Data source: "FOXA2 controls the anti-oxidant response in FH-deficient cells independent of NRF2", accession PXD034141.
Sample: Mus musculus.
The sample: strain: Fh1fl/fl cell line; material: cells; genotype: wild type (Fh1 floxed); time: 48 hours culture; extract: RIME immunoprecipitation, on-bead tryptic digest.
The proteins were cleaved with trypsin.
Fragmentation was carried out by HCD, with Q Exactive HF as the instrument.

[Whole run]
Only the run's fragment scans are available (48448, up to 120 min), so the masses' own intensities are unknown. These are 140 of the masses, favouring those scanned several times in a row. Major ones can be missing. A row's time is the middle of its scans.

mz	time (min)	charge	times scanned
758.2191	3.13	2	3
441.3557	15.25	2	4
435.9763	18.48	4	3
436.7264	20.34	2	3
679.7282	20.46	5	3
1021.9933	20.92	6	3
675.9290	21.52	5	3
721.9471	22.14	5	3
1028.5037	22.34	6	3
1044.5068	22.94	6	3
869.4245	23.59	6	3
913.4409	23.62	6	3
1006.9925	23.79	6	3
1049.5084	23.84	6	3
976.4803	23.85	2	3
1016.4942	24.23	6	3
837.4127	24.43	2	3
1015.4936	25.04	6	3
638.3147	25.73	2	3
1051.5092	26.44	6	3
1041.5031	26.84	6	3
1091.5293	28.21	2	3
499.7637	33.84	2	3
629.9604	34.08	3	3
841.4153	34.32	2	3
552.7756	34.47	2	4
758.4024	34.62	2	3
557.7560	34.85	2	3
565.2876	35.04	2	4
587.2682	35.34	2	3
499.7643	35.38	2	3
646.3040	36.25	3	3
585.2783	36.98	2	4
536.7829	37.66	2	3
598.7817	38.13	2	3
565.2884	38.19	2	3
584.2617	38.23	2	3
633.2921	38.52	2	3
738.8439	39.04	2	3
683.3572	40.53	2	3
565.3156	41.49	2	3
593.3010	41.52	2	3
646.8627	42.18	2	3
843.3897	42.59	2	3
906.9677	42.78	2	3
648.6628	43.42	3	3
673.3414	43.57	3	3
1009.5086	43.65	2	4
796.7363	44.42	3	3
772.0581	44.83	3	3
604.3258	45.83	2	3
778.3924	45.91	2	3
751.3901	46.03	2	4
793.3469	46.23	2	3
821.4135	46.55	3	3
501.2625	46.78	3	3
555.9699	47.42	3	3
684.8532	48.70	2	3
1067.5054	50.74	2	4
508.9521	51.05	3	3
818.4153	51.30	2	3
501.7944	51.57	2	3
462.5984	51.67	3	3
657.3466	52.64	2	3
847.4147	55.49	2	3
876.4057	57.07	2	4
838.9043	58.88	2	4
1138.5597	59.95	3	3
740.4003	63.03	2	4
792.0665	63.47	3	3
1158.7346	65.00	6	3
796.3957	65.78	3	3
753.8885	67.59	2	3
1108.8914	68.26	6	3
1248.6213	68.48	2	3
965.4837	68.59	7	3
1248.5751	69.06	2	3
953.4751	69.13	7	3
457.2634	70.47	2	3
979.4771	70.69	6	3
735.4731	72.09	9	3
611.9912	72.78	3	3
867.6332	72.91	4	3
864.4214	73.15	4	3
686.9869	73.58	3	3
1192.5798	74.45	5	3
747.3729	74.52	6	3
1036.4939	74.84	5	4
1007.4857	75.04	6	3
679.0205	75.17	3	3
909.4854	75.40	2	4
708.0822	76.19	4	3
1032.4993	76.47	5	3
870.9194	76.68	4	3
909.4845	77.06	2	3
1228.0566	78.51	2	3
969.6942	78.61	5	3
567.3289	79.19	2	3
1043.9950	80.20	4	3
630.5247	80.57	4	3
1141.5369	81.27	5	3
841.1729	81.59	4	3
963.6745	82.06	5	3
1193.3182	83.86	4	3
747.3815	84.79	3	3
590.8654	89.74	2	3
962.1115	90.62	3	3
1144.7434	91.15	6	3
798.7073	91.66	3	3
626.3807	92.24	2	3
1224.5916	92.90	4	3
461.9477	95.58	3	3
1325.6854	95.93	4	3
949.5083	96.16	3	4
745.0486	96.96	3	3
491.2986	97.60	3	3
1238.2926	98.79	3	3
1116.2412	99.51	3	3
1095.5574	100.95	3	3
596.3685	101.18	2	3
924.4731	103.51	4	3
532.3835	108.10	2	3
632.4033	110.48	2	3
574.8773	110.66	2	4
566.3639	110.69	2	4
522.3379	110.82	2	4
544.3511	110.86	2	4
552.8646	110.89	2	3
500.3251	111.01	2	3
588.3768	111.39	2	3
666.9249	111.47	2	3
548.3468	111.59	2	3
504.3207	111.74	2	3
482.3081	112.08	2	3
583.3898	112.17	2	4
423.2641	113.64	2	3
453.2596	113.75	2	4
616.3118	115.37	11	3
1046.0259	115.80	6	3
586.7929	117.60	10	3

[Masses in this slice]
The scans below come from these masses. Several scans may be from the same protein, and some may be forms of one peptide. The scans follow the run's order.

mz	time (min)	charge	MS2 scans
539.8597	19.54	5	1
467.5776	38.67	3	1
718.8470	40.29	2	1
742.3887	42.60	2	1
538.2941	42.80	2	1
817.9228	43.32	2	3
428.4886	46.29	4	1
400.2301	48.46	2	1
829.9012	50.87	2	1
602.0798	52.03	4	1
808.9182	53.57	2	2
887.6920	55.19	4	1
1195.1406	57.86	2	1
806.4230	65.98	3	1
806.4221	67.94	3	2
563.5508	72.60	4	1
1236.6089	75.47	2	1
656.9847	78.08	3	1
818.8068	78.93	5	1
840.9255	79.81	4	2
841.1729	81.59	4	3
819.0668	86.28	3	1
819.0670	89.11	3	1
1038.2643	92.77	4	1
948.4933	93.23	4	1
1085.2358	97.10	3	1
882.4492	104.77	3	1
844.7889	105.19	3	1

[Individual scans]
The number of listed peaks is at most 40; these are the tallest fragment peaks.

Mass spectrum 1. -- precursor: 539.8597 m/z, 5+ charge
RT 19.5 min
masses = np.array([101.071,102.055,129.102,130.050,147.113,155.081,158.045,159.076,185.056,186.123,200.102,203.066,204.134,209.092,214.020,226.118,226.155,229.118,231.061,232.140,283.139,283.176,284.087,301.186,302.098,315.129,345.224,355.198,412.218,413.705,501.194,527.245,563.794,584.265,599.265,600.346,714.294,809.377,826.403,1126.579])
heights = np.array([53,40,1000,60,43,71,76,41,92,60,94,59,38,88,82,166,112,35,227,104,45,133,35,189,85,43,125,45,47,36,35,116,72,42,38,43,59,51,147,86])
Leading candidate: LN(deam)DAQAPKEEDNN(deam)KPGKEDGNKPGK
ID confidence: outside chance
Next best: LN(deam)DAQAPKEEDN(deam)NKPGKEDGNKPGK (outside chance); LN(deam)DAQ(deam)APKEEDNNKPGKEDGNKPGK (outside chance); LN(deam)DAQAPKEEDNNKPGKEDGNKPGK isolated at M+1 (outside chance)
Protein: Immunoglobulin G-binding protein A (spa, P38507, Staphylococcus aureus), a common contaminant
Peak identities, taking the likeliest candidate: imm. Q 101.071 | imm. E 102.055 | y1-H2O+ 129.102 | y1+ 147.113 | y2-H2O+ 186.123 | y2+ 204.134 | b2+ 229.118 | y3-H2O+ 283.176 | y3+ 301.186 | y8-H2O++ 413.705 | y11++ 563.794 | y6+ 600.346 | y8-H2O+ 826.403 | y11+ 1126.579

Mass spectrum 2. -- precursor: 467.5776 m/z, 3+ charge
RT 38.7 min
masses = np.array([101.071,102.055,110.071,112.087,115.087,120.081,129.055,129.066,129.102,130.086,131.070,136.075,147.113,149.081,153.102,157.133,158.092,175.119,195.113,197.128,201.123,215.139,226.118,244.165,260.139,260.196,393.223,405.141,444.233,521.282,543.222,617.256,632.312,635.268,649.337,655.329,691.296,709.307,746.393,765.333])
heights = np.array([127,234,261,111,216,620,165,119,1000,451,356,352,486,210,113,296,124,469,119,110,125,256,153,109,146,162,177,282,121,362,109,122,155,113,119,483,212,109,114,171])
Leading candidate: TWRPNPQQAFR
ID confidence: secure
Protein: Thyroid transcription factor 1-associated protein 26 (Ccdc59, Q8R2N0)
Peak identities: imm. Q 101.071 | imm. R-NH3 112.087 | imm. F 120.081 | y1-NH3+ 158.092 | y1+ 175.119 | a2+ 260.139 | y3+ 393.223 | b3+ 444.233 | y4+ 521.282 | y5-NH3+ 632.312 | y5+ 649.337 | b5+ 655.329 | y6+ 746.393

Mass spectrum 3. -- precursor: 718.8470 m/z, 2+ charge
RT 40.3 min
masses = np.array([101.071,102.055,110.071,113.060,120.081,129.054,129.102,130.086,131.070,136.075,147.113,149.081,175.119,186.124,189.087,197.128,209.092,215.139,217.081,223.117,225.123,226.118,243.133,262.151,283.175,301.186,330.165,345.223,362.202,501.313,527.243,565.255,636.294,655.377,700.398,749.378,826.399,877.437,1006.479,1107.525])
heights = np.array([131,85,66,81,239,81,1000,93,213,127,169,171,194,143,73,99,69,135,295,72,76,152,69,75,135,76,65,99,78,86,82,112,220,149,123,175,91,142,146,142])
Leading candidate: SELTEQLASSESR
ID confidence: secure
Protein: Pericentrin (Pcnt, P48725)
Peak identities: imm. Q 101.071 | imm. E 102.055 | y1+ 175.119 | a2+ 189.087 | b2+ 217.081 | y2+ 262.151 | b3+ 330.165 | y5+ 565.255 | y6+ 636.294 | y7+ 749.378 | y8+ 877.437 | y9+ 1006.479 | y10+ 1107.525

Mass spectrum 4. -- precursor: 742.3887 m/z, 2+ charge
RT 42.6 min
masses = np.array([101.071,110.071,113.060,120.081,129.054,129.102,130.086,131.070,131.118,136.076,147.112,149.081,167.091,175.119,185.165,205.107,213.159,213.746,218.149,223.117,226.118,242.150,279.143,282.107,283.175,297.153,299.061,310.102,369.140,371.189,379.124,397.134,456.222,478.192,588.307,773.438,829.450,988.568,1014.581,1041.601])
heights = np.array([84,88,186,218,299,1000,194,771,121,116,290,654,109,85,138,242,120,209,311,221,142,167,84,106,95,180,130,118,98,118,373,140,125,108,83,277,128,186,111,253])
Leading candidate: D(-h2o)DPSVSKEILAEAK
ID confidence: outside chance
Next best: DD(-h2o)PSVSKEILAEAK (outside chance)
Protein: Immunoglobulin G-binding protein A (spa, P38507, Staphylococcus aureus), a common contaminant, if the peptide is right
Peak identities, taking the likeliest candidate: y1-H2O+ 129.102 | y1-NH3+ 130.086 | y1+ 147.112 | y2+ 218.149 | a3+ 282.107 | b3+ 310.102 | a4+ 369.140 | PSVS internal 371.189 | b4-H2O+ 379.124 | b4+ 397.134 | b5-H2O+ 478.192 | y7+ 773.438 | y9+ 988.568

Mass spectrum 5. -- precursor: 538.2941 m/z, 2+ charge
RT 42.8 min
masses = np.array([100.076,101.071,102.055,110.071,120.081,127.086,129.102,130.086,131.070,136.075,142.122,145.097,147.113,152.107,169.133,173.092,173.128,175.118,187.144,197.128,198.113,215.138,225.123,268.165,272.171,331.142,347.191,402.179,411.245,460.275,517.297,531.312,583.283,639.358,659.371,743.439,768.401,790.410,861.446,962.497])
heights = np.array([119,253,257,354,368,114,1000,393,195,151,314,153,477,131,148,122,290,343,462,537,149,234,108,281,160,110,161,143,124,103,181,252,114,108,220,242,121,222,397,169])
Leading candidate: LTAMQALAEK
ID confidence: secure
Protein: Centrosomal protein of 57 kDa (Cep57, Q8CEE0)
Peak identities: imm. Q 101.071 | imm. E 102.055 | y1-H2O+ 129.102 | y1-NH3+ 130.086 | y1+ 147.113 | a2+ 187.144 | b2-H2O+ 197.128 | b2+ 215.138 | b3-H2O+ 268.165 | AMQ internal 331.142 | y3+ 347.191 | AMQA internal 402.179 | y4+ 460.275 | y5+ 531.312 | y6+ 659.371 | y7+ 790.410 | y8+ 861.446 | y9+ 962.497

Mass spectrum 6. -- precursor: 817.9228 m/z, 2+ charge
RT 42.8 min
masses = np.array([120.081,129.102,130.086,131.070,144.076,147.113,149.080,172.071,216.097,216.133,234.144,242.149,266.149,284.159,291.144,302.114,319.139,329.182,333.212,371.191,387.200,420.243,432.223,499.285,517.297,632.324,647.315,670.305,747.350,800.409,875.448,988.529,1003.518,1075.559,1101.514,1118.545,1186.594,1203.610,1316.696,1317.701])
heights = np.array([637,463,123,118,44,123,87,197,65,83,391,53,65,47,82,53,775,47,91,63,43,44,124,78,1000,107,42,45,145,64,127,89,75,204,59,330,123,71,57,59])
Leading candidate: NGFIQSLKDDPSVSK
ID confidence: secure
Protein: Immunoglobulin G-binding protein A (spa, P38507, Staphylococcus aureus), a common contaminant
Peak identities: imm. F 120.081 | y1-H2O+ 129.102 | y1-NH3+ 130.086 | a2+ 144.076 | y1+ 147.113 | b2+ 172.071 | QS internal 216.097 | y2-H2O+ 216.133 | y2+ 234.144 | IQ internal 242.149 | PSV-H2O internal 266.149 | PSV internal 284.159 | a3+ 291.144 | b3-NH3+ 302.114 | b3+ 319.139 | IQS internal 329.182 | y3+ 333.212 | PSVS internal 371.191 | y4+ 420.243 | b4+ 432.223 | y5-H2O+ 499.285 | y5+ 517.297 | y6+ 632.324 | b6+ 647.315 | y7+ 747.350 | y8+ 875.448 | y9+ 988.529 | b9+ 1003.518 | y10+ 1075.559 | b10-NH3+ 1101.514 | b10+ 1118.545 | y11-NH3+ 1186.594 | y11+ 1203.610 | y12+ 1316.696 | y12+ 13C 1317.701

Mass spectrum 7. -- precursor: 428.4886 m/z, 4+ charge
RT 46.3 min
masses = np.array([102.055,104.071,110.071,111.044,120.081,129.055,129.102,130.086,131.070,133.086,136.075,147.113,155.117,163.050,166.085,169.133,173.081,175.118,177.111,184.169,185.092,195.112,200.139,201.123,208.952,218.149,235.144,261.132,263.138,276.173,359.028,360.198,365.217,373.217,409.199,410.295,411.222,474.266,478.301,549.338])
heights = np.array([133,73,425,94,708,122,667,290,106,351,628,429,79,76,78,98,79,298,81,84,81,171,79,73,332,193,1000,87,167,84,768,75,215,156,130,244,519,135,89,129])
Leading candidate: KLSEHFHPSVALFAK
ID confidence: probable
Protein: CCAAT/enhancer-binding protein zeta (Cebpz, P53569)
Peak identities: imm. E 102.055 | imm. H 110.071 | imm. F 120.081 | y1-H2O+ 129.102 | y1-NH3+ 130.086 | y1+ 147.113 | y2-H2O+ 200.139 | y2-NH3+ 201.123 | y2+ 218.149 | y3+ 365.217 | y4+ 478.301 | y5+ 549.338

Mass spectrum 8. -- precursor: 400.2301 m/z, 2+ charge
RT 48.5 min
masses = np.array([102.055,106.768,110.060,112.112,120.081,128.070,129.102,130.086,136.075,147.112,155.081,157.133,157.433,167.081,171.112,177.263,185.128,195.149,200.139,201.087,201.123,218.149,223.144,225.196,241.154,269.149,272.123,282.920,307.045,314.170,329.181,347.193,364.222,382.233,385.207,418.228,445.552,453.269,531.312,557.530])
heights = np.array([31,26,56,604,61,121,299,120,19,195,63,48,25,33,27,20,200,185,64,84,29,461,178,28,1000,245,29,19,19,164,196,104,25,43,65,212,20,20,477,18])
Leading candidate: (+26)-EILAEAK
ID confidence: probable
Protein: Immunoglobulin G-binding protein A (spa, P38507, Staphylococcus aureus) (or a close relative), a common contaminant
Peak identities: imm. E 102.055 | a1+ 128.070 | y1-H2O+ 129.102 | y1-NH3+ 130.086 | y1+ 147.112 | LA-CO internal 157.133 | LA internal 185.128 | y2-H2O+ 200.139 | AE internal 201.087 | y2-NH3+ 201.123 | y2+ 218.149 | a2+ 241.154 | b2+ 269.149 | AEA internal 272.123 | LAE internal 314.170 | y3-H2O+ 329.181 | y3+ 347.193 | b3-H2O+ 364.222 | b3+ 382.233 | LAEA internal 385.207 | y4+ 418.228 | b4+ 453.269 | y5+ 531.312

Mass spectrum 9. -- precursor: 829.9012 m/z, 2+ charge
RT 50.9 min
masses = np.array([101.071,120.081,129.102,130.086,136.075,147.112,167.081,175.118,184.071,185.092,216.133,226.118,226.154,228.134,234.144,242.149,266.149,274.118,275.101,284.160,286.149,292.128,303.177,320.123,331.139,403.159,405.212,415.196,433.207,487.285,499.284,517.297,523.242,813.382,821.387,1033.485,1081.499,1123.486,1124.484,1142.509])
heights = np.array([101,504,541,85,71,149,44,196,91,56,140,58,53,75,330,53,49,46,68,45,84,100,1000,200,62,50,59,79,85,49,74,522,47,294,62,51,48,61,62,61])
Leading candidate: NGFIQSLKDDPSVSK, carrying an aluminium ion in place of three protons (+23.958 Da) at an undetermined site
ID confidence: uncertain
Protein: Immunoglobulin G-binding protein A (spa, P38507, Staphylococcus aureus), a common contaminant, if the peptide is right
Peak identities: imm. Q 101.071 | imm. F 120.081 | y1-H2O+ 129.102 | y1-NH3+ 130.086 | y1+ 147.112 | y2-H2O+ 216.133 | y2+ 234.144 | PSV-H2O internal 266.149 | PSV internal 284.160 | b4-NH3+ 415.196 | y5-H2O+ 499.284 | y5+ 517.297 | parent-NH3++ 821.387 | y10-H2O+ 1081.499 | b10-H2O+ 1124.484 | b10+ 1142.509

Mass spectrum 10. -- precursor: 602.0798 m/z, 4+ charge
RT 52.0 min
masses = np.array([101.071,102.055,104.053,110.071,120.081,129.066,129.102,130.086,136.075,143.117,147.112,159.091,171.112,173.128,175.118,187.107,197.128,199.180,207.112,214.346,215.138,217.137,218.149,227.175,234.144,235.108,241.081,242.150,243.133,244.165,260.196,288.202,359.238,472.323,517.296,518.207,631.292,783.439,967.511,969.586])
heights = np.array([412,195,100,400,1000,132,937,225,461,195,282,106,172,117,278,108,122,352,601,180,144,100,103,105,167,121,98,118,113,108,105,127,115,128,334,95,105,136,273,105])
Leading candidate: HNHELQLLQQGHQQQLLALR isolated at M+1
ID confidence: probable
Protein: Pericentrin (Pcnt, P48725)
Peak identities: imm. Q 101.071 | imm. E 102.055 | imm. H 110.071 | y1+ 175.118 | y2+ 288.202 | y3+ 359.238 | y4+ 472.323 | b4+ 518.207 | b5+ 631.292 | b8-H2O+ 967.511 | y8+ 969.586

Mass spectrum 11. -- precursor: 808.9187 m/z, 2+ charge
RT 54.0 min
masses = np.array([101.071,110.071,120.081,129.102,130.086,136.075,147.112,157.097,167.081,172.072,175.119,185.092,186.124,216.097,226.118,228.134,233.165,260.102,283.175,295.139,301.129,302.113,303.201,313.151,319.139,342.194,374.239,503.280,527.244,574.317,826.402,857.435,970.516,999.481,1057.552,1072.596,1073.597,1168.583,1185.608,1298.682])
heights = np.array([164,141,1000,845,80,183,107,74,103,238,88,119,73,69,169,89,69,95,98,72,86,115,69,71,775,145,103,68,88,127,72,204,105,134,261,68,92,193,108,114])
Leading candidate: NGFIQSLKD(-h2o)DPSVSK
ID confidence: outside chance
Next best: NGFIQSLKDD(-h2o)PSVSK (outside chance); NGFIQSLKDDPS(-h2o)VSK (outside chance); NGFIQSLKDDPSVS(-h2o)K (outside chance)
Protein: Immunoglobulin G-binding protein A (spa, P38507, Staphylococcus aureus), a common contaminant
Peak identities, taking the likeliest candidate: imm. Q 101.071 | imm. F 120.081 | y1-H2O+ 129.102 | y1-NH3+ 130.086 | y1+ 147.112 | PS-CO internal 157.097 | PS-H2O internal 167.081 | b2+ 172.072 | PS internal 185.092 | QS internal 216.097 | KD(-h2o) internal 226.118 | b3-H2O+ 301.129 | b3-NH3+ 302.113 | b3+ 319.139 | y8+ 857.435 | y9+ 970.516 | y10+ 1057.552 | y11-NH3+ 1168.583 | y11+ 1185.608 | y12+ 1298.682

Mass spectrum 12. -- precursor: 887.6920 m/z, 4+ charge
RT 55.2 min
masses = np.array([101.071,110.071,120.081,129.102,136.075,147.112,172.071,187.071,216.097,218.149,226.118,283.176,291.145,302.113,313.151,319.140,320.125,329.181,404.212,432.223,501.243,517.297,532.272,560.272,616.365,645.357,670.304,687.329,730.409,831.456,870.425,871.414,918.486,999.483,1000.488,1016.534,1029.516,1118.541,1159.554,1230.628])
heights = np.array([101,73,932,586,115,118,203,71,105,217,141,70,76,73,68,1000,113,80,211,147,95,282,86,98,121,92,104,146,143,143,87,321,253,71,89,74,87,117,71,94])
Leading candidate: KAEKD(me)ELVGVM(ox)IFSTMEPEAPDLDLIEIEQK
ID confidence: outside chance
Next best: KAEK(me)DELVGVM(ox)IFSTMEPEAPDLDLIEIEQK (outside chance); KAEKDE(me)LVGVM(ox)IFSTMEPEAPDLDLIEIEQK (outside chance)
Protein: Sorting nexin-9 (Snx9, Q91VH2), if the peptide is right
Peak identities, taking the likeliest candidate: imm. Q 101.071 | imm. F 120.081 | y1-H2O+ 129.102 | y1+ 147.112 | STM internal 320.125 | b3+ 329.181 | y3+ 404.212 | y4+ 517.297 | b20++ 1118.541 | b11+ 1230.628

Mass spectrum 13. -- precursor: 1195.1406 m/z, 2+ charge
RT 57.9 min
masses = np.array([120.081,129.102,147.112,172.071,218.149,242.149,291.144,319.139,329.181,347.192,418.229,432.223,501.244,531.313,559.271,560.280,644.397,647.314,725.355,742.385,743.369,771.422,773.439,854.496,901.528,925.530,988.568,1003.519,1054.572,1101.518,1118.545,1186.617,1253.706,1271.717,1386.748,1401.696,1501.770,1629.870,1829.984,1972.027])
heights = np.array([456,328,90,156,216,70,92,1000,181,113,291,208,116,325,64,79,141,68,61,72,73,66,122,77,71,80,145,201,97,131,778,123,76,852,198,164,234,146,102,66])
Against scan 6, the neutral mass is about 754.44 Da heavier. The peaks in common include that scan's b2+, b3+, b4+, b6+, b9+, b10+ and y1+. Moved by the same mass: scan 6's y2+ to 988.568 (y9+ here), y5+ to 1271.717 (y12+ here), y6+ to 1386.748 (y13+ here), y7+ to 1501.770 (y14+ here), y8+ to 1629.870 (y15+ here).
Leading candidate: NGFIQSLKDDPSVSKEILAEAK
ID confidence: probable
Protein: Immunoglobulin G-binding protein A (spa, P38507, Staphylococcus aureus), a common contaminant
Peak identities: imm. F 120.081 | y1-H2O+ 129.102 | y1+ 147.112 | b2+ 172.071 | y2+ 218.149 | IQ internal 242.149 | a3+ 291.144 | b3+ 319.139 | y3-H2O+ 329.181 | y3+ 347.192 | y4+ 418.229 | b4+ 432.223 | y5+ 531.313 | b5+ 560.280 | y6+ 644.397 | b6+ 647.314 | b7-H2O+ 742.385 | b7-NH3+ 743.369 | y7+ 773.439 | y8+ 901.528 | y9+ 988.568 | b9+ 1003.519 | b10-NH3+ 1101.518 | b10+ 1118.545 | parent-NH3++ 1186.617 | y12-H2O+ 1253.706 | y12+ 1271.717 | y13+ 1386.748 | b13+ 1401.696 | y14+ 1501.770 | y15+ 1629.870 | y17+ 1829.984 | b18+ 1972.027

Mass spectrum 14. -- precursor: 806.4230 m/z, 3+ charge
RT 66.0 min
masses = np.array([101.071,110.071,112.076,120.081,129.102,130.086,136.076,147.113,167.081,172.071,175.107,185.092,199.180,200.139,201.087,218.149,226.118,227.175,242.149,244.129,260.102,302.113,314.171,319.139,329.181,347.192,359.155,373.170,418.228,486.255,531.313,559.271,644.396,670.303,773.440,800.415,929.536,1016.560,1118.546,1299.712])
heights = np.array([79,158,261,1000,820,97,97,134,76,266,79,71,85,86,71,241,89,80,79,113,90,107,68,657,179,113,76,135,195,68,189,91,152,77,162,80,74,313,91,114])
Against scan 13, the neutral mass is about 27.98 Da heavier. The peaks in common include that scan's b10+, y1+, y2+, y3+, y4+, y5+, y6+ and y7+. Moved by the same mass: that scan's y9+ to 1016.560, y12+ to 1299.712.
Leading candidate: NGFIQSLKDDPSVSK(fo)EILAEAK
ID confidence: probable
Protein: Immunoglobulin G-binding protein A (spa, P38507, Staphylococcus aureus), a common contaminant
Peak identities: imm. Q 101.071 | imm. F 120.081 | y1-H2O+ 129.102 | y1-NH3+ 130.086 | y1+ 147.113 | PS-H2O internal 167.081 | b2+ 172.071 | PS internal 185.092 | IL-CO internal 199.180 | y2-H2O+ 200.139 | AE internal 201.087 | y2+ 218.149 | IL internal 227.175 | IQ internal 242.149 | KD internal 244.129 | b3-NH3+ 302.113 | LAE internal 314.171 | b3+ 319.139 | y3-H2O+ 329.181 | y3+ 347.192 | KDD internal 359.155 | SK(fo)E internal 373.170 | y4+ 418.228 | SK(fo)EI internal 486.255 | y5+ 531.313 | y6+ 644.396 | y7+ 773.440 | parent-H2O+++ 800.415 | y8+ 929.536 | y9+ 1016.560 | b10+ 1118.546 | y12+ 1299.712

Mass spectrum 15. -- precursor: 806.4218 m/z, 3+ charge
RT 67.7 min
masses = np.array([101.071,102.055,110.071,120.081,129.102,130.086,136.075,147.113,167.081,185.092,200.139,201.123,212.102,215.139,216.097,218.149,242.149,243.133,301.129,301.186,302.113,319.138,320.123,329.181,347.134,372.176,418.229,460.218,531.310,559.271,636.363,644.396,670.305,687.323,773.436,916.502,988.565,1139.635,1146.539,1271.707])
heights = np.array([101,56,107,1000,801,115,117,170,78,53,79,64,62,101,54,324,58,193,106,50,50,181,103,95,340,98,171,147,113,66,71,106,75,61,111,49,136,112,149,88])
The same precursor as scan 14, but 2 min later. A modification may sit on another residue here, which would move the fragments between the two sites. Recurring here: that scan's y1+, y2+, y4+, y5+, y6+ and y7+.
Leading candidate: (fo)-NGFIQSLKDDPSVSKEILAEAK
ID confidence: uncertain
Protein: Immunoglobulin G-binding protein A (spa, P38507, Staphylococcus aureus), a common contaminant, if the peptide is right
Peak identities: imm. Q 101.071 | imm. E 102.055 | imm. F 120.081 | y1-H2O+ 129.102 | y1-NH3+ 130.086 | y1+ 147.113 | PS-H2O internal 167.081 | PS internal 185.092 | y2-H2O+ 200.139 | y2-NH3+ 201.123 | EI-CO internal 215.139 | QS internal 216.097 | y2+ 218.149 | IQ internal 242.149 | EI internal 243.133 | a3+ 319.138 | y3-H2O+ 329.181 | b3+ 347.134 | y4+ 418.229 | b4+ 460.218 | y5+ 531.310 | y12++ 636.363 | y6+ 644.396 | y7+ 773.436 | y9+ 988.565 | b10+ 1146.539 | y12+ 1271.707

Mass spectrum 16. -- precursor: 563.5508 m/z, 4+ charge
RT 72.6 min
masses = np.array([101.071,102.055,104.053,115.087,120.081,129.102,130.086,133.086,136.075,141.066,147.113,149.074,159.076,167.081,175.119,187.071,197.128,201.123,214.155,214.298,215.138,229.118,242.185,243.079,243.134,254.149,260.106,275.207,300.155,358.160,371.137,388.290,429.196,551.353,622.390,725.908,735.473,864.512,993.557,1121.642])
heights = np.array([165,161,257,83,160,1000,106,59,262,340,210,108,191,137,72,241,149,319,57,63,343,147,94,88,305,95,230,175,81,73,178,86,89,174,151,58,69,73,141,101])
Leading candidate: ADLEMQIESLKEELAYLKK
ID confidence: secure
Protein: Keratin, type I cytoskeletal 14 (KRT14, P02533, Homo sapiens) (or a close relative), a common contaminant
Peak identities: imm. Q 101.071 | imm. E 102.055 | imm. M 104.053 | y1-H2O+ 129.102 | y1-NH3+ 130.086 | imm. Y 136.075 | y1+ 147.113 | a2+ 159.076 | b2+ 187.071 | y2+ 275.207 | b3+ 300.155 | DLE internal 358.160 | y3+ 388.290 | b4+ 429.196 | y4+ 551.353 | y5+ 622.390 | y12++ 725.908 | y6+ 735.473 | y7+ 864.512 | y8+ 993.557 | y9+ 1121.642

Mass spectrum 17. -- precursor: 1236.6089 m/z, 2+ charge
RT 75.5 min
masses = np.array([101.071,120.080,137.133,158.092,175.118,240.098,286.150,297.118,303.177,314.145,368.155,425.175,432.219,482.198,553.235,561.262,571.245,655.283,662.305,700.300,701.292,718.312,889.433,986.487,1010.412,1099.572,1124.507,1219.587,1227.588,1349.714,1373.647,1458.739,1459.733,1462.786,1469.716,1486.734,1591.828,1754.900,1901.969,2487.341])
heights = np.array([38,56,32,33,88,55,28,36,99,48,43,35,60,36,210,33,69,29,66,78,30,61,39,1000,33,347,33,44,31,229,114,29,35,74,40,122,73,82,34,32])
Leading candidate: EQQNAFYEILHLPNLTEEQR
ID confidence: secure
Protein: Immunoglobulin G-binding protein A (spa, P38507, Staphylococcus aureus), a common contaminant
Peak identities: imm. Q 101.071 | imm. F 120.080 | y1-NH3+ 158.092 | y1+ 175.118 | b2-H2O+ 240.098 | y2-NH3+ 286.150 | y2+ 303.177 | QNA internal 314.145 | b3-H2O+ 368.155 | y3+ 432.219 | b4-H2O+ 482.198 | b5-H2O+ 553.235 | y4+ 561.262 | b5+ 571.245 | y5+ 662.305 | b6-H2O+ 700.300 | b6-NH3+ 701.292 | b6+ 718.312 | y7+ 889.433 | y8+ 986.487 | b8+ 1010.412 | y9+ 1099.572 | y11+ 1349.714 | b11+ 1373.647 | a12+ 1458.739 | a12+ 13C 1459.733 | y12+ 1462.786 | b12+ 1486.734 | y13+ 1591.828 | y14+ 1754.900 | y15+ 1901.969

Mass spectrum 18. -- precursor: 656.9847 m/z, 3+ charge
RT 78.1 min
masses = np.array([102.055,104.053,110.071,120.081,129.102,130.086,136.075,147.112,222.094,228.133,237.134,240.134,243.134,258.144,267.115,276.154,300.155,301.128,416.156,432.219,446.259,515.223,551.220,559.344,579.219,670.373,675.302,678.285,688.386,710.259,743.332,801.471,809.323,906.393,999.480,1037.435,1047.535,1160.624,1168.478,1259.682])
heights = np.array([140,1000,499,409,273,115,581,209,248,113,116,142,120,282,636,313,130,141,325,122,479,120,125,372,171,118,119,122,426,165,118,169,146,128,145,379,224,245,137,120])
Leading candidate: MYDYHVLDMIELGIEK
ID confidence: secure
Protein: Ribosome production factor 2 homolog (Rpf2, Q9JJ80)
Peak identities: imm. E 102.055 | imm. M 104.053 | imm. H 110.071 | y1-H2O+ 129.102 | y1-NH3+ 130.086 | imm. Y 136.075 | y1+ 147.112 | HV internal 237.134 | IE internal 243.134 | y2-H2O+ 258.144 | a2+ 267.115 | y2+ 276.154 | ELG internal 300.155 | YH internal 301.128 | DYH internal 416.156 | y4+ 446.259 | DYHV internal 515.223 | y5+ 559.344 | YDYH internal 579.219 | y6-H2O+ 670.373 | y6+ 688.386 | b5+ 710.259 | y7+ 801.471 | b6+ 809.323 | b8+ 1037.435 | y9+ 1047.535 | y10+ 1160.624 | b9+ 1168.478 | y11+ 1259.682

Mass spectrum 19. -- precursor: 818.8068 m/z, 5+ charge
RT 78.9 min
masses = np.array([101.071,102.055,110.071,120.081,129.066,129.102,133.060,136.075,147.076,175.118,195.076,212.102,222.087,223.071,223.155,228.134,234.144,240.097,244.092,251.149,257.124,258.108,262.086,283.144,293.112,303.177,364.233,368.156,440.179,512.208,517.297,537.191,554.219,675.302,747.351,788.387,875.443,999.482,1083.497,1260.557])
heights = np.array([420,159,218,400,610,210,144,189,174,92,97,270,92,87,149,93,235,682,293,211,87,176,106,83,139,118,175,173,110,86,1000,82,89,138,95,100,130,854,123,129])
Leading candidate: EQQN(deam)AFYEILHLPNLTEEQRN(deam)GFIQSLKDDPSVSK
ID confidence: outside chance
Next best: EQQNAFYEILHLPN(deam)LTEEQRN(deam)GFIQSLKDDPSVSK (outside chance); EQQNAFYEILHLPN(deam)LTEEQRNGFIQSLKDDPSVSK isolated at M+1 (outside chance)
Protein: Immunoglobulin G-binding protein A (spa, P38507, Staphylococcus aureus), a common contaminant, if the peptide is right
Peak identities, taking the likeliest candidate: imm. Q 101.071 | a1+ 102.055 | imm. H 110.071 | imm. F 120.081 | y1-H2O+ 129.102 | imm. Y 136.075 | PN internal 212.102 | LH-CO internal 223.155 | NL internal 228.134 | y2+ 234.144 | b2-H2O+ 240.097 | QN(deam) internal 244.092 | LH internal 251.149 | QQ internal 257.124 | b2+ 258.108 | YE internal 293.112 | ILH internal 364.233 | b3-H2O+ 368.156 | FYE internal 440.179 | y5+ 517.297 | b5-H2O+ 554.219 | y7+ 747.351 | y8+ 875.443

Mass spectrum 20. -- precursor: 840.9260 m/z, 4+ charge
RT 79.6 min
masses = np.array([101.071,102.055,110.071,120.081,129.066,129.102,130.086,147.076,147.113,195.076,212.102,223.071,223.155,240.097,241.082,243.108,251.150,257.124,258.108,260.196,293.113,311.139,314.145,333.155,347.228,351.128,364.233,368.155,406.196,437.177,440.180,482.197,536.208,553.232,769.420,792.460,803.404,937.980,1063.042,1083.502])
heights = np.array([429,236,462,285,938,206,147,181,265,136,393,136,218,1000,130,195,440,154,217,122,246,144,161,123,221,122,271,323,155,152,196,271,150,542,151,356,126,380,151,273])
Leading candidate: EQQNAFYEILHLPNLTEEQRN(deam)GFIQSLK
ID confidence: favoured
Next best: EQQNAFYEILHLPN(deam)LTEEQRNGFIQSLK (outside chance)
Protein: Immunoglobulin G-binding protein A (spa, P38507, Staphylococcus aureus), a common contaminant, if the peptide is right
Peak identities, taking the likeliest candidate: imm. Q 101.071 | a1+ 102.055 | imm. H 110.071 | imm. F 120.081 | y1-H2O+ 129.102 | y1-NH3+ 130.086 | y1+ 147.113 | PN internal 212.102 | LH-CO internal 223.155 | b2-H2O+ 240.097 | b2-NH3+ 241.082 | QN internal 243.108 | LH internal 251.150 | QQ internal 257.124 | b2+ 258.108 | y2+ 260.196 | YE internal 293.113 | FY internal 311.139 | QNA internal 314.145 | NAF internal 333.155 | y3+ 347.228 | ILH internal 364.233 | b3-H2O+ 368.155 | YEI internal 406.196 | FYE internal 440.180 | b4-H2O+ 482.197 | b5-H2O+ 553.232 | y7+ 792.460 | y16++ 937.980

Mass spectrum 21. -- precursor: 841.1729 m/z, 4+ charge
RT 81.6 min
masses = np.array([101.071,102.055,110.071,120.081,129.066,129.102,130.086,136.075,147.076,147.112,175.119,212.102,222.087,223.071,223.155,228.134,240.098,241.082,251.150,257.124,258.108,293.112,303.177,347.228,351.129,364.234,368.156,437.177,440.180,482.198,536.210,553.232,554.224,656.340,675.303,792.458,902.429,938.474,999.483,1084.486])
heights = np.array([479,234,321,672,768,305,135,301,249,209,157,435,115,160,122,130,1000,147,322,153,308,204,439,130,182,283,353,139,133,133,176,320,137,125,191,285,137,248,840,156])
Leading candidate: EQQNAFYEILHLPN(deam)LTEEQRN(deam)GFIQSLK
ID confidence: outside chance
Next best: EQQNAFYEILHLPNLTEEQ(deam)RN(deam)GFIQSLK (outside chance)
Protein: Immunoglobulin G-binding protein A (spa, P38507, Staphylococcus aureus), a common contaminant, if the peptide is right
Peak identities, taking the likeliest candidate: imm. Q 101.071 | a1+ 102.055 | imm. H 110.071 | imm. F 120.081 | y1-H2O+ 129.102 | y1-NH3+ 130.086 | imm. Y 136.075 | y1+ 147.112 | LH-CO internal 223.155 | b2-H2O+ 240.098 | b2-NH3+ 241.082 | LH internal 251.150 | QQ internal 257.124 | b2+ 258.108 | YE internal 293.112 | y3+ 347.228 | ILH internal 364.234 | b3-H2O+ 368.156 | FYE internal 440.180 | b4-H2O+ 482.198 | b5-H2O+ 553.232 | b5-NH3+ 554.224 | y7+ 792.458 | y16++ 938.474

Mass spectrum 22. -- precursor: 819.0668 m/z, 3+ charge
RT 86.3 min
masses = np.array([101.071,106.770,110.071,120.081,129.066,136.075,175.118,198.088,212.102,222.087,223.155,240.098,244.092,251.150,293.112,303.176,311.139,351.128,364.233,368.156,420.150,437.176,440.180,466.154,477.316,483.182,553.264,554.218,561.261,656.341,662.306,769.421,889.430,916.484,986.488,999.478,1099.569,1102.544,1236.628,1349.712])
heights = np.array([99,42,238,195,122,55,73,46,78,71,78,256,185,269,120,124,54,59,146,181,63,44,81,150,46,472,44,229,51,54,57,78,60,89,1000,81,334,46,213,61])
Compared with scan 17, this peptide measures about 17.02 Da lighter. Shared peaks include scan 17's y1+, y2+, y4+, y5+, y7+, y8+, y9+ and y11+. Moved by the same mass: that scan's b5+ to 554.218.
Leading candidate: EQQN(-nh3)AFYEILHLPNLTEEQR
ID confidence: uncertain
Next best: EQQ(-nh3)NAFYEILHLPNLTEEQR (outside chance)
Protein: Immunoglobulin G-binding protein A (spa, P38507, Staphylococcus aureus), a common contaminant, if the peptide is right
Peak identities, taking the likeliest candidate: imm. Q 101.071 | imm. H 110.071 | imm. F 120.081 | imm. Y 136.075 | y1+ 175.118 | PN internal 212.102 | LH-CO internal 223.155 | b2-H2O+ 240.098 | LH internal 251.150 | YE internal 293.112 | y2+ 303.176 | FY internal 311.139 | ILH internal 364.233 | b3-H2O+ 368.156 | FYE internal 440.180 | b4-NH3+ 466.154 | ILHL internal 477.316 | b4+ 483.182 | FYEI internal 553.264 | b5+ 554.218 | y4+ 561.261 | y5+ 662.306 | y7+ 889.430 | y8+ 986.488 | y9+ 1099.569 | y10+ 1236.628 | y11+ 1349.712

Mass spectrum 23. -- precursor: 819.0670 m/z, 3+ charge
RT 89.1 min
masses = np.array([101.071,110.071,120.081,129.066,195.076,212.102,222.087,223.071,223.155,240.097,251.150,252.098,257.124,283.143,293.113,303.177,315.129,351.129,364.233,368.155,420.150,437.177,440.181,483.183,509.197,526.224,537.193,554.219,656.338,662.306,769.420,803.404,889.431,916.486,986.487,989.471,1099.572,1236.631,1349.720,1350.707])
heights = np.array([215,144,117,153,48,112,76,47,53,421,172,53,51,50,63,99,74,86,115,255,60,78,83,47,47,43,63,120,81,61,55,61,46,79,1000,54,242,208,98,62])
Leading candidate: EQQN(-nh3)AFYEILHLPNLTEEQR
ID confidence: outside chance
Next best: EQQ(-nh3)NAFYEILHLPNLTEEQR (outside chance)
Protein: Immunoglobulin G-binding protein A (spa, P38507, Staphylococcus aureus), a common contaminant, if the peptide is right
Peak identities, taking the likeliest candidate: imm. Q 101.071 | imm. H 110.071 | imm. F 120.081 | PN internal 212.102 | LH-CO internal 223.155 | b2-H2O+ 240.097 | LH internal 251.150 | QQ internal 257.124 | YE internal 293.113 | y2+ 303.177 | ILH internal 364.233 | b3-H2O+ 368.155 | FYE internal 440.181 | b4+ 483.183 | a5+ 526.224 | b5-NH3+ 537.193 | b5+ 554.219 | y5+ 662.306 | y7+ 889.431 | y8+ 986.487 | y9+ 1099.572 | y10+ 1236.631 | y11+ 1349.720

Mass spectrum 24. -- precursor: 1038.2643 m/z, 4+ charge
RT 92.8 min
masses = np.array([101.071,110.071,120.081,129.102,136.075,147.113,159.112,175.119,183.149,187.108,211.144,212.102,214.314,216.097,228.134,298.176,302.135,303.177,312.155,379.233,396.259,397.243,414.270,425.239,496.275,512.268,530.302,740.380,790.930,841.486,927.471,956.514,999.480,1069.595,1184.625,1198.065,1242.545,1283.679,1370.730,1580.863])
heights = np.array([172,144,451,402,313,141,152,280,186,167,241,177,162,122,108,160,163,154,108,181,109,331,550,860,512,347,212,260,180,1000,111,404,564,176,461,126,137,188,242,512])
Leading candidate: KSVVPPSSSVNEELSDVLQTLQDEFGQMSFDHQQLTK isolated at M+2
ID confidence: outside chance
Next best: KSVVPPSSSVNEELSDVLQ(deam)TLQDEFGQMSFDHQQLTK isolated at M+1 (outside chance); KSVVPPSSSVNEELSDVLQTLQDEFGQMSFDHQ(deam)QLTK isolated at M+1 (outside chance); KSVVPPSSSVNEELSDVLQTLQ(deam)DEFGQMSFDHQQLTK isolated at M+1 (outside chance)
Protein: Centrosomal protein of 57 kDa (Cep57, Q8CEE0), if the peptide is right
Peak identities, taking the likeliest candidate: imm. Q 101.071 | imm. H 110.071 | imm. F 120.081 | y1-H2O+ 129.102 | y1+ 147.113 | b3-NH3+ 298.176 | SDV internal 302.135 | b4-H2O+ 396.259 | b4-NH3+ 397.243 | b4+ 414.270 | y8-NH3+ 999.480

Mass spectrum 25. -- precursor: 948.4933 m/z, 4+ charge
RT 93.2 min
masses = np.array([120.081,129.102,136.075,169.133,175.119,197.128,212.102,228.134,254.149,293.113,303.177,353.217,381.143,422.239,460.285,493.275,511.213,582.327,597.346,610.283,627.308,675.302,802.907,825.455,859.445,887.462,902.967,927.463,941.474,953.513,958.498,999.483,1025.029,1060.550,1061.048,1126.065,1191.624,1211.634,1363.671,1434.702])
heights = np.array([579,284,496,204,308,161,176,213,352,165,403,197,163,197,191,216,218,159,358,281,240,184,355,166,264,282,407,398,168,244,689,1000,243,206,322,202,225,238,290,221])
Leading candidate: not identified

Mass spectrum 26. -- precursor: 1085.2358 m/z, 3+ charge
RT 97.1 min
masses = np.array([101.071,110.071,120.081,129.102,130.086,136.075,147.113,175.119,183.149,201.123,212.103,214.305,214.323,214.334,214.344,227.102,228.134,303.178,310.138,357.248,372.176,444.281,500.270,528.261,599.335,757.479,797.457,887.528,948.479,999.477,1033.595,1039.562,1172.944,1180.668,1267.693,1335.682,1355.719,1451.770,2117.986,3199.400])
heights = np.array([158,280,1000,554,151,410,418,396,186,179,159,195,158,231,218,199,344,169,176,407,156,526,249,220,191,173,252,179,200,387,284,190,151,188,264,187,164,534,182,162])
Leading candidate: VKEELPETLSVLNFDSPSSFFESLISPIK isolated at M+1
ID confidence: favoured
Next best: VKEELPETLSVLN(deam)FDSPSSFFESLISPIK (outside chance)
Protein: Ribosomal oxygenase 2 (Riox2, Q8CD15)
Peak identities, taking the likeliest candidate: imm. F 120.081 | y1-H2O+ 129.102 | y1-NH3+ 130.086 | y1+ 147.113 | y3+ 357.248 | EEL internal 372.176 | y4+ 444.281 | KEEL internal 500.270 | PETLS internal 528.261 | b5+ 599.335 | y7+ 757.479 | y9+ 1033.595 | b9+ 1039.562 | y10+ 1180.668 | y11+ 1267.693 | y13+ 1451.770

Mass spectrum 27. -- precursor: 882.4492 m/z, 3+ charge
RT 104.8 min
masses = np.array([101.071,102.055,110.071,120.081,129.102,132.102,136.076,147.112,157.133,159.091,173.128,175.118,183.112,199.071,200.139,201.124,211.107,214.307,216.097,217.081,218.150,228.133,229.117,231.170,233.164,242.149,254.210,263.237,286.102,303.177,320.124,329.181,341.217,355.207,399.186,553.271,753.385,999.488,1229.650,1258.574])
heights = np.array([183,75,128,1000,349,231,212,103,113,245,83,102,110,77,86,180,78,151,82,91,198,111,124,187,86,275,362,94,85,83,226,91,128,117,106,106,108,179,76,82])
Leading candidate: LDTDEEKENLALSLWSESLIQVL
ID confidence: uncertain
Protein: Ribosomal oxygenase 2 (Riox2, Q8CD15), if the peptide is right
Peak identities: imm. Q 101.071 | imm. E 102.055 | y1+ 132.102 | imm. W 159.091 | a2+ 201.124 | b2-H2O+ 211.107 | b2+ 229.117 | y2+ 231.170 | y3-H2O+ 341.217 | b11+ 1258.574

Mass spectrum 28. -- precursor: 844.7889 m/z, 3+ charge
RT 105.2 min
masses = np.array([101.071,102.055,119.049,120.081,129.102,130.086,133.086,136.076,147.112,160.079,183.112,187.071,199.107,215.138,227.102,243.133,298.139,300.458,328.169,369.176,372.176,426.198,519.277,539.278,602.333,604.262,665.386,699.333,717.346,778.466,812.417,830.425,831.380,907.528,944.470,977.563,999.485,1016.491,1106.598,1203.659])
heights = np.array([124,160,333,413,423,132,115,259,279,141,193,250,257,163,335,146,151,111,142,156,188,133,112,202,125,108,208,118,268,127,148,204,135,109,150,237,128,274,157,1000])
Leading candidate: MTLEELLGEISLPEAQLYELLK
ID confidence: probable
Protein: Zinc finger CCCH-type antiviral protein 1 (Zc3hav1, Q3UPF5)
Peak identities: imm. Q 101.071 | imm. E 102.055 | y1-H2O+ 129.102 | y1-NH3+ 130.086 | imm. Y 136.076 | y1+ 147.112 | GE internal 187.071 | PE-CO internal 199.107 | TL internal 215.138 | PE internal 227.102 | LE internal 243.133 | PEA internal 298.139 | b3-H2O+ 328.169 | LEE internal 372.176 | PEAQ internal 426.198 | LYEL internal 519.277 | PEAQL internal 539.278 | y10++ 602.333 | b5+ 604.262 | y5+ 665.386 | b6-H2O+ 699.333 | b6+ 717.346 | y6+ 778.466 | b7-H2O+ 812.417 | b7+ 830.425 | y8+ 977.563 | b9+ 1016.491 | y9+ 1106.598 | y10+ 1203.659

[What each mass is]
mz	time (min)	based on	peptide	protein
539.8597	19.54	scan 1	LN(deam)DAQAPKEEDNN(deam)KPGKEDGNKPGK (modification uncertain)	spa of Staphylococcus aureus, a contaminant
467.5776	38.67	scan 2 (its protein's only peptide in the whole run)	TWRPNPQQAFR	Ccdc59 (rests on one peptide)
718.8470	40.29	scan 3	SELTEQLASSESR	Pcnt
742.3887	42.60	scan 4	D(-h2o)DPSVSKEILAEAK (only a guess)	spa of Staphylococcus aureus, a contaminant, if the peptide is right
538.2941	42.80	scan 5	LTAMQALAEK	Cep57
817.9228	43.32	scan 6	NGFIQSLKDDPSVSK	spa of Staphylococcus aureus, a contaminant
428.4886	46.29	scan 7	KLSEHFHPSVALFAK	Cebpz
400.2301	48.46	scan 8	(+26)-EILAEAK	spa of Staphylococcus aureus (or a close relative), a contaminant
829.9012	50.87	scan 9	NGFIQSLKDDPSVSK + an aluminium ion in place of three protons (+23.958 Da) (site open) (only a guess)	spa of Staphylococcus aureus, a contaminant, if the peptide is right
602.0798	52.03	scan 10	HNHELQLLQQGHQQQLLALR isolated at M+1	Pcnt
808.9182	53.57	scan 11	NGFIQSLKD(-h2o)DPSVSK (site uncertain)	spa of Staphylococcus aureus, a contaminant
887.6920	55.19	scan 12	KAEKD(me)ELVGVM(ox)IFSTMEPEAPDLDLIEIEQK (only a guess)	Snx9, if the peptide is right
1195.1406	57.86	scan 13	NGFIQSLKDDPSVSKEILAEAK	spa of Staphylococcus aureus, a contaminant
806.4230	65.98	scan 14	NGFIQSLKDDPSVSK(fo)EILAEAK	spa of Staphylococcus aureus, a contaminant
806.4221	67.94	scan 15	(fo)-NGFIQSLKDDPSVSKEILAEAK (uncertain)	spa of Staphylococcus aureus, a contaminant, if the peptide is right
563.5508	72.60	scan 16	ADLEMQIESLKEELAYLKK	KRT14 of Homo sapiens (or a close relative), a contaminant
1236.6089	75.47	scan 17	EQQNAFYEILHLPNLTEEQR	spa of Staphylococcus aureus, a contaminant
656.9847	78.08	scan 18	MYDYHVLDMIELGIEK	Rpf2
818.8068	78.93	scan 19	EQQN(deam)AFYEILHLPNLTEEQRN(deam)GFIQSLKDDPSVSK (only a guess)	spa of Staphylococcus aureus, a contaminant, if the peptide is right
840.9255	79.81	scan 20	EQQNAFYEILHLPNLTEEQRN(deam)GFIQSLK (uncertain)	spa of Staphylococcus aureus, a contaminant, if the peptide is right
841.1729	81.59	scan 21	EQQNAFYEILHLPN(deam)LTEEQRN(deam)GFIQSLK (only a guess)	spa of Staphylococcus aureus, a contaminant, if the peptide is right
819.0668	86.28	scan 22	EQQN(-nh3)AFYEILHLPNLTEEQR (uncertain)	spa of Staphylococcus aureus, a contaminant, if the peptide is right
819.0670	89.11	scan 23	EQQN(-nh3)AFYEILHLPNLTEEQR (only a guess)	spa of Staphylococcus aureus, a contaminant, if the peptide is right
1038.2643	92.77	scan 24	KSVVPPSSSVNEELSDVLQTLQDEFGQMSFDHQQLTK isolated at M+2 (only a guess)	Cep57, if the peptide is right
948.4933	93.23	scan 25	unknown	-
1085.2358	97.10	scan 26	VKEELPETLSVLNFDSPSSFFESLISPIK isolated at M+1 (uncertain)	Riox2
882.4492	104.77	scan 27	LDTDEEKENLALSLWSESLIQVL (uncertain)	Riox2, if the peptide is right
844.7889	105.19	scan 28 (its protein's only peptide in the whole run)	MTLEELLGEISLPEAQLYELLK	Zc3hav1 (rests on one peptide)

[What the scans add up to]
- Scans 1, 6, 8, 11, 13, 14 and 17: 5 peptides of Immunoglobulin G-binding protein A (spa, P38507, Staphylococcus aureus), a common contaminant. These scans cover residues 277-318 and 320-344 of its 508 residues. 1 of the peptides could also come from a close relative. Scans 4, 9, 15, 19, 20, 21, 22 and 23 may belong here too.
- Scans 3 and 10: 2 peptides of Pericentrin (Pcnt, P48725). These scans cover residues 648-667 and 676-688 of its 2898 residues.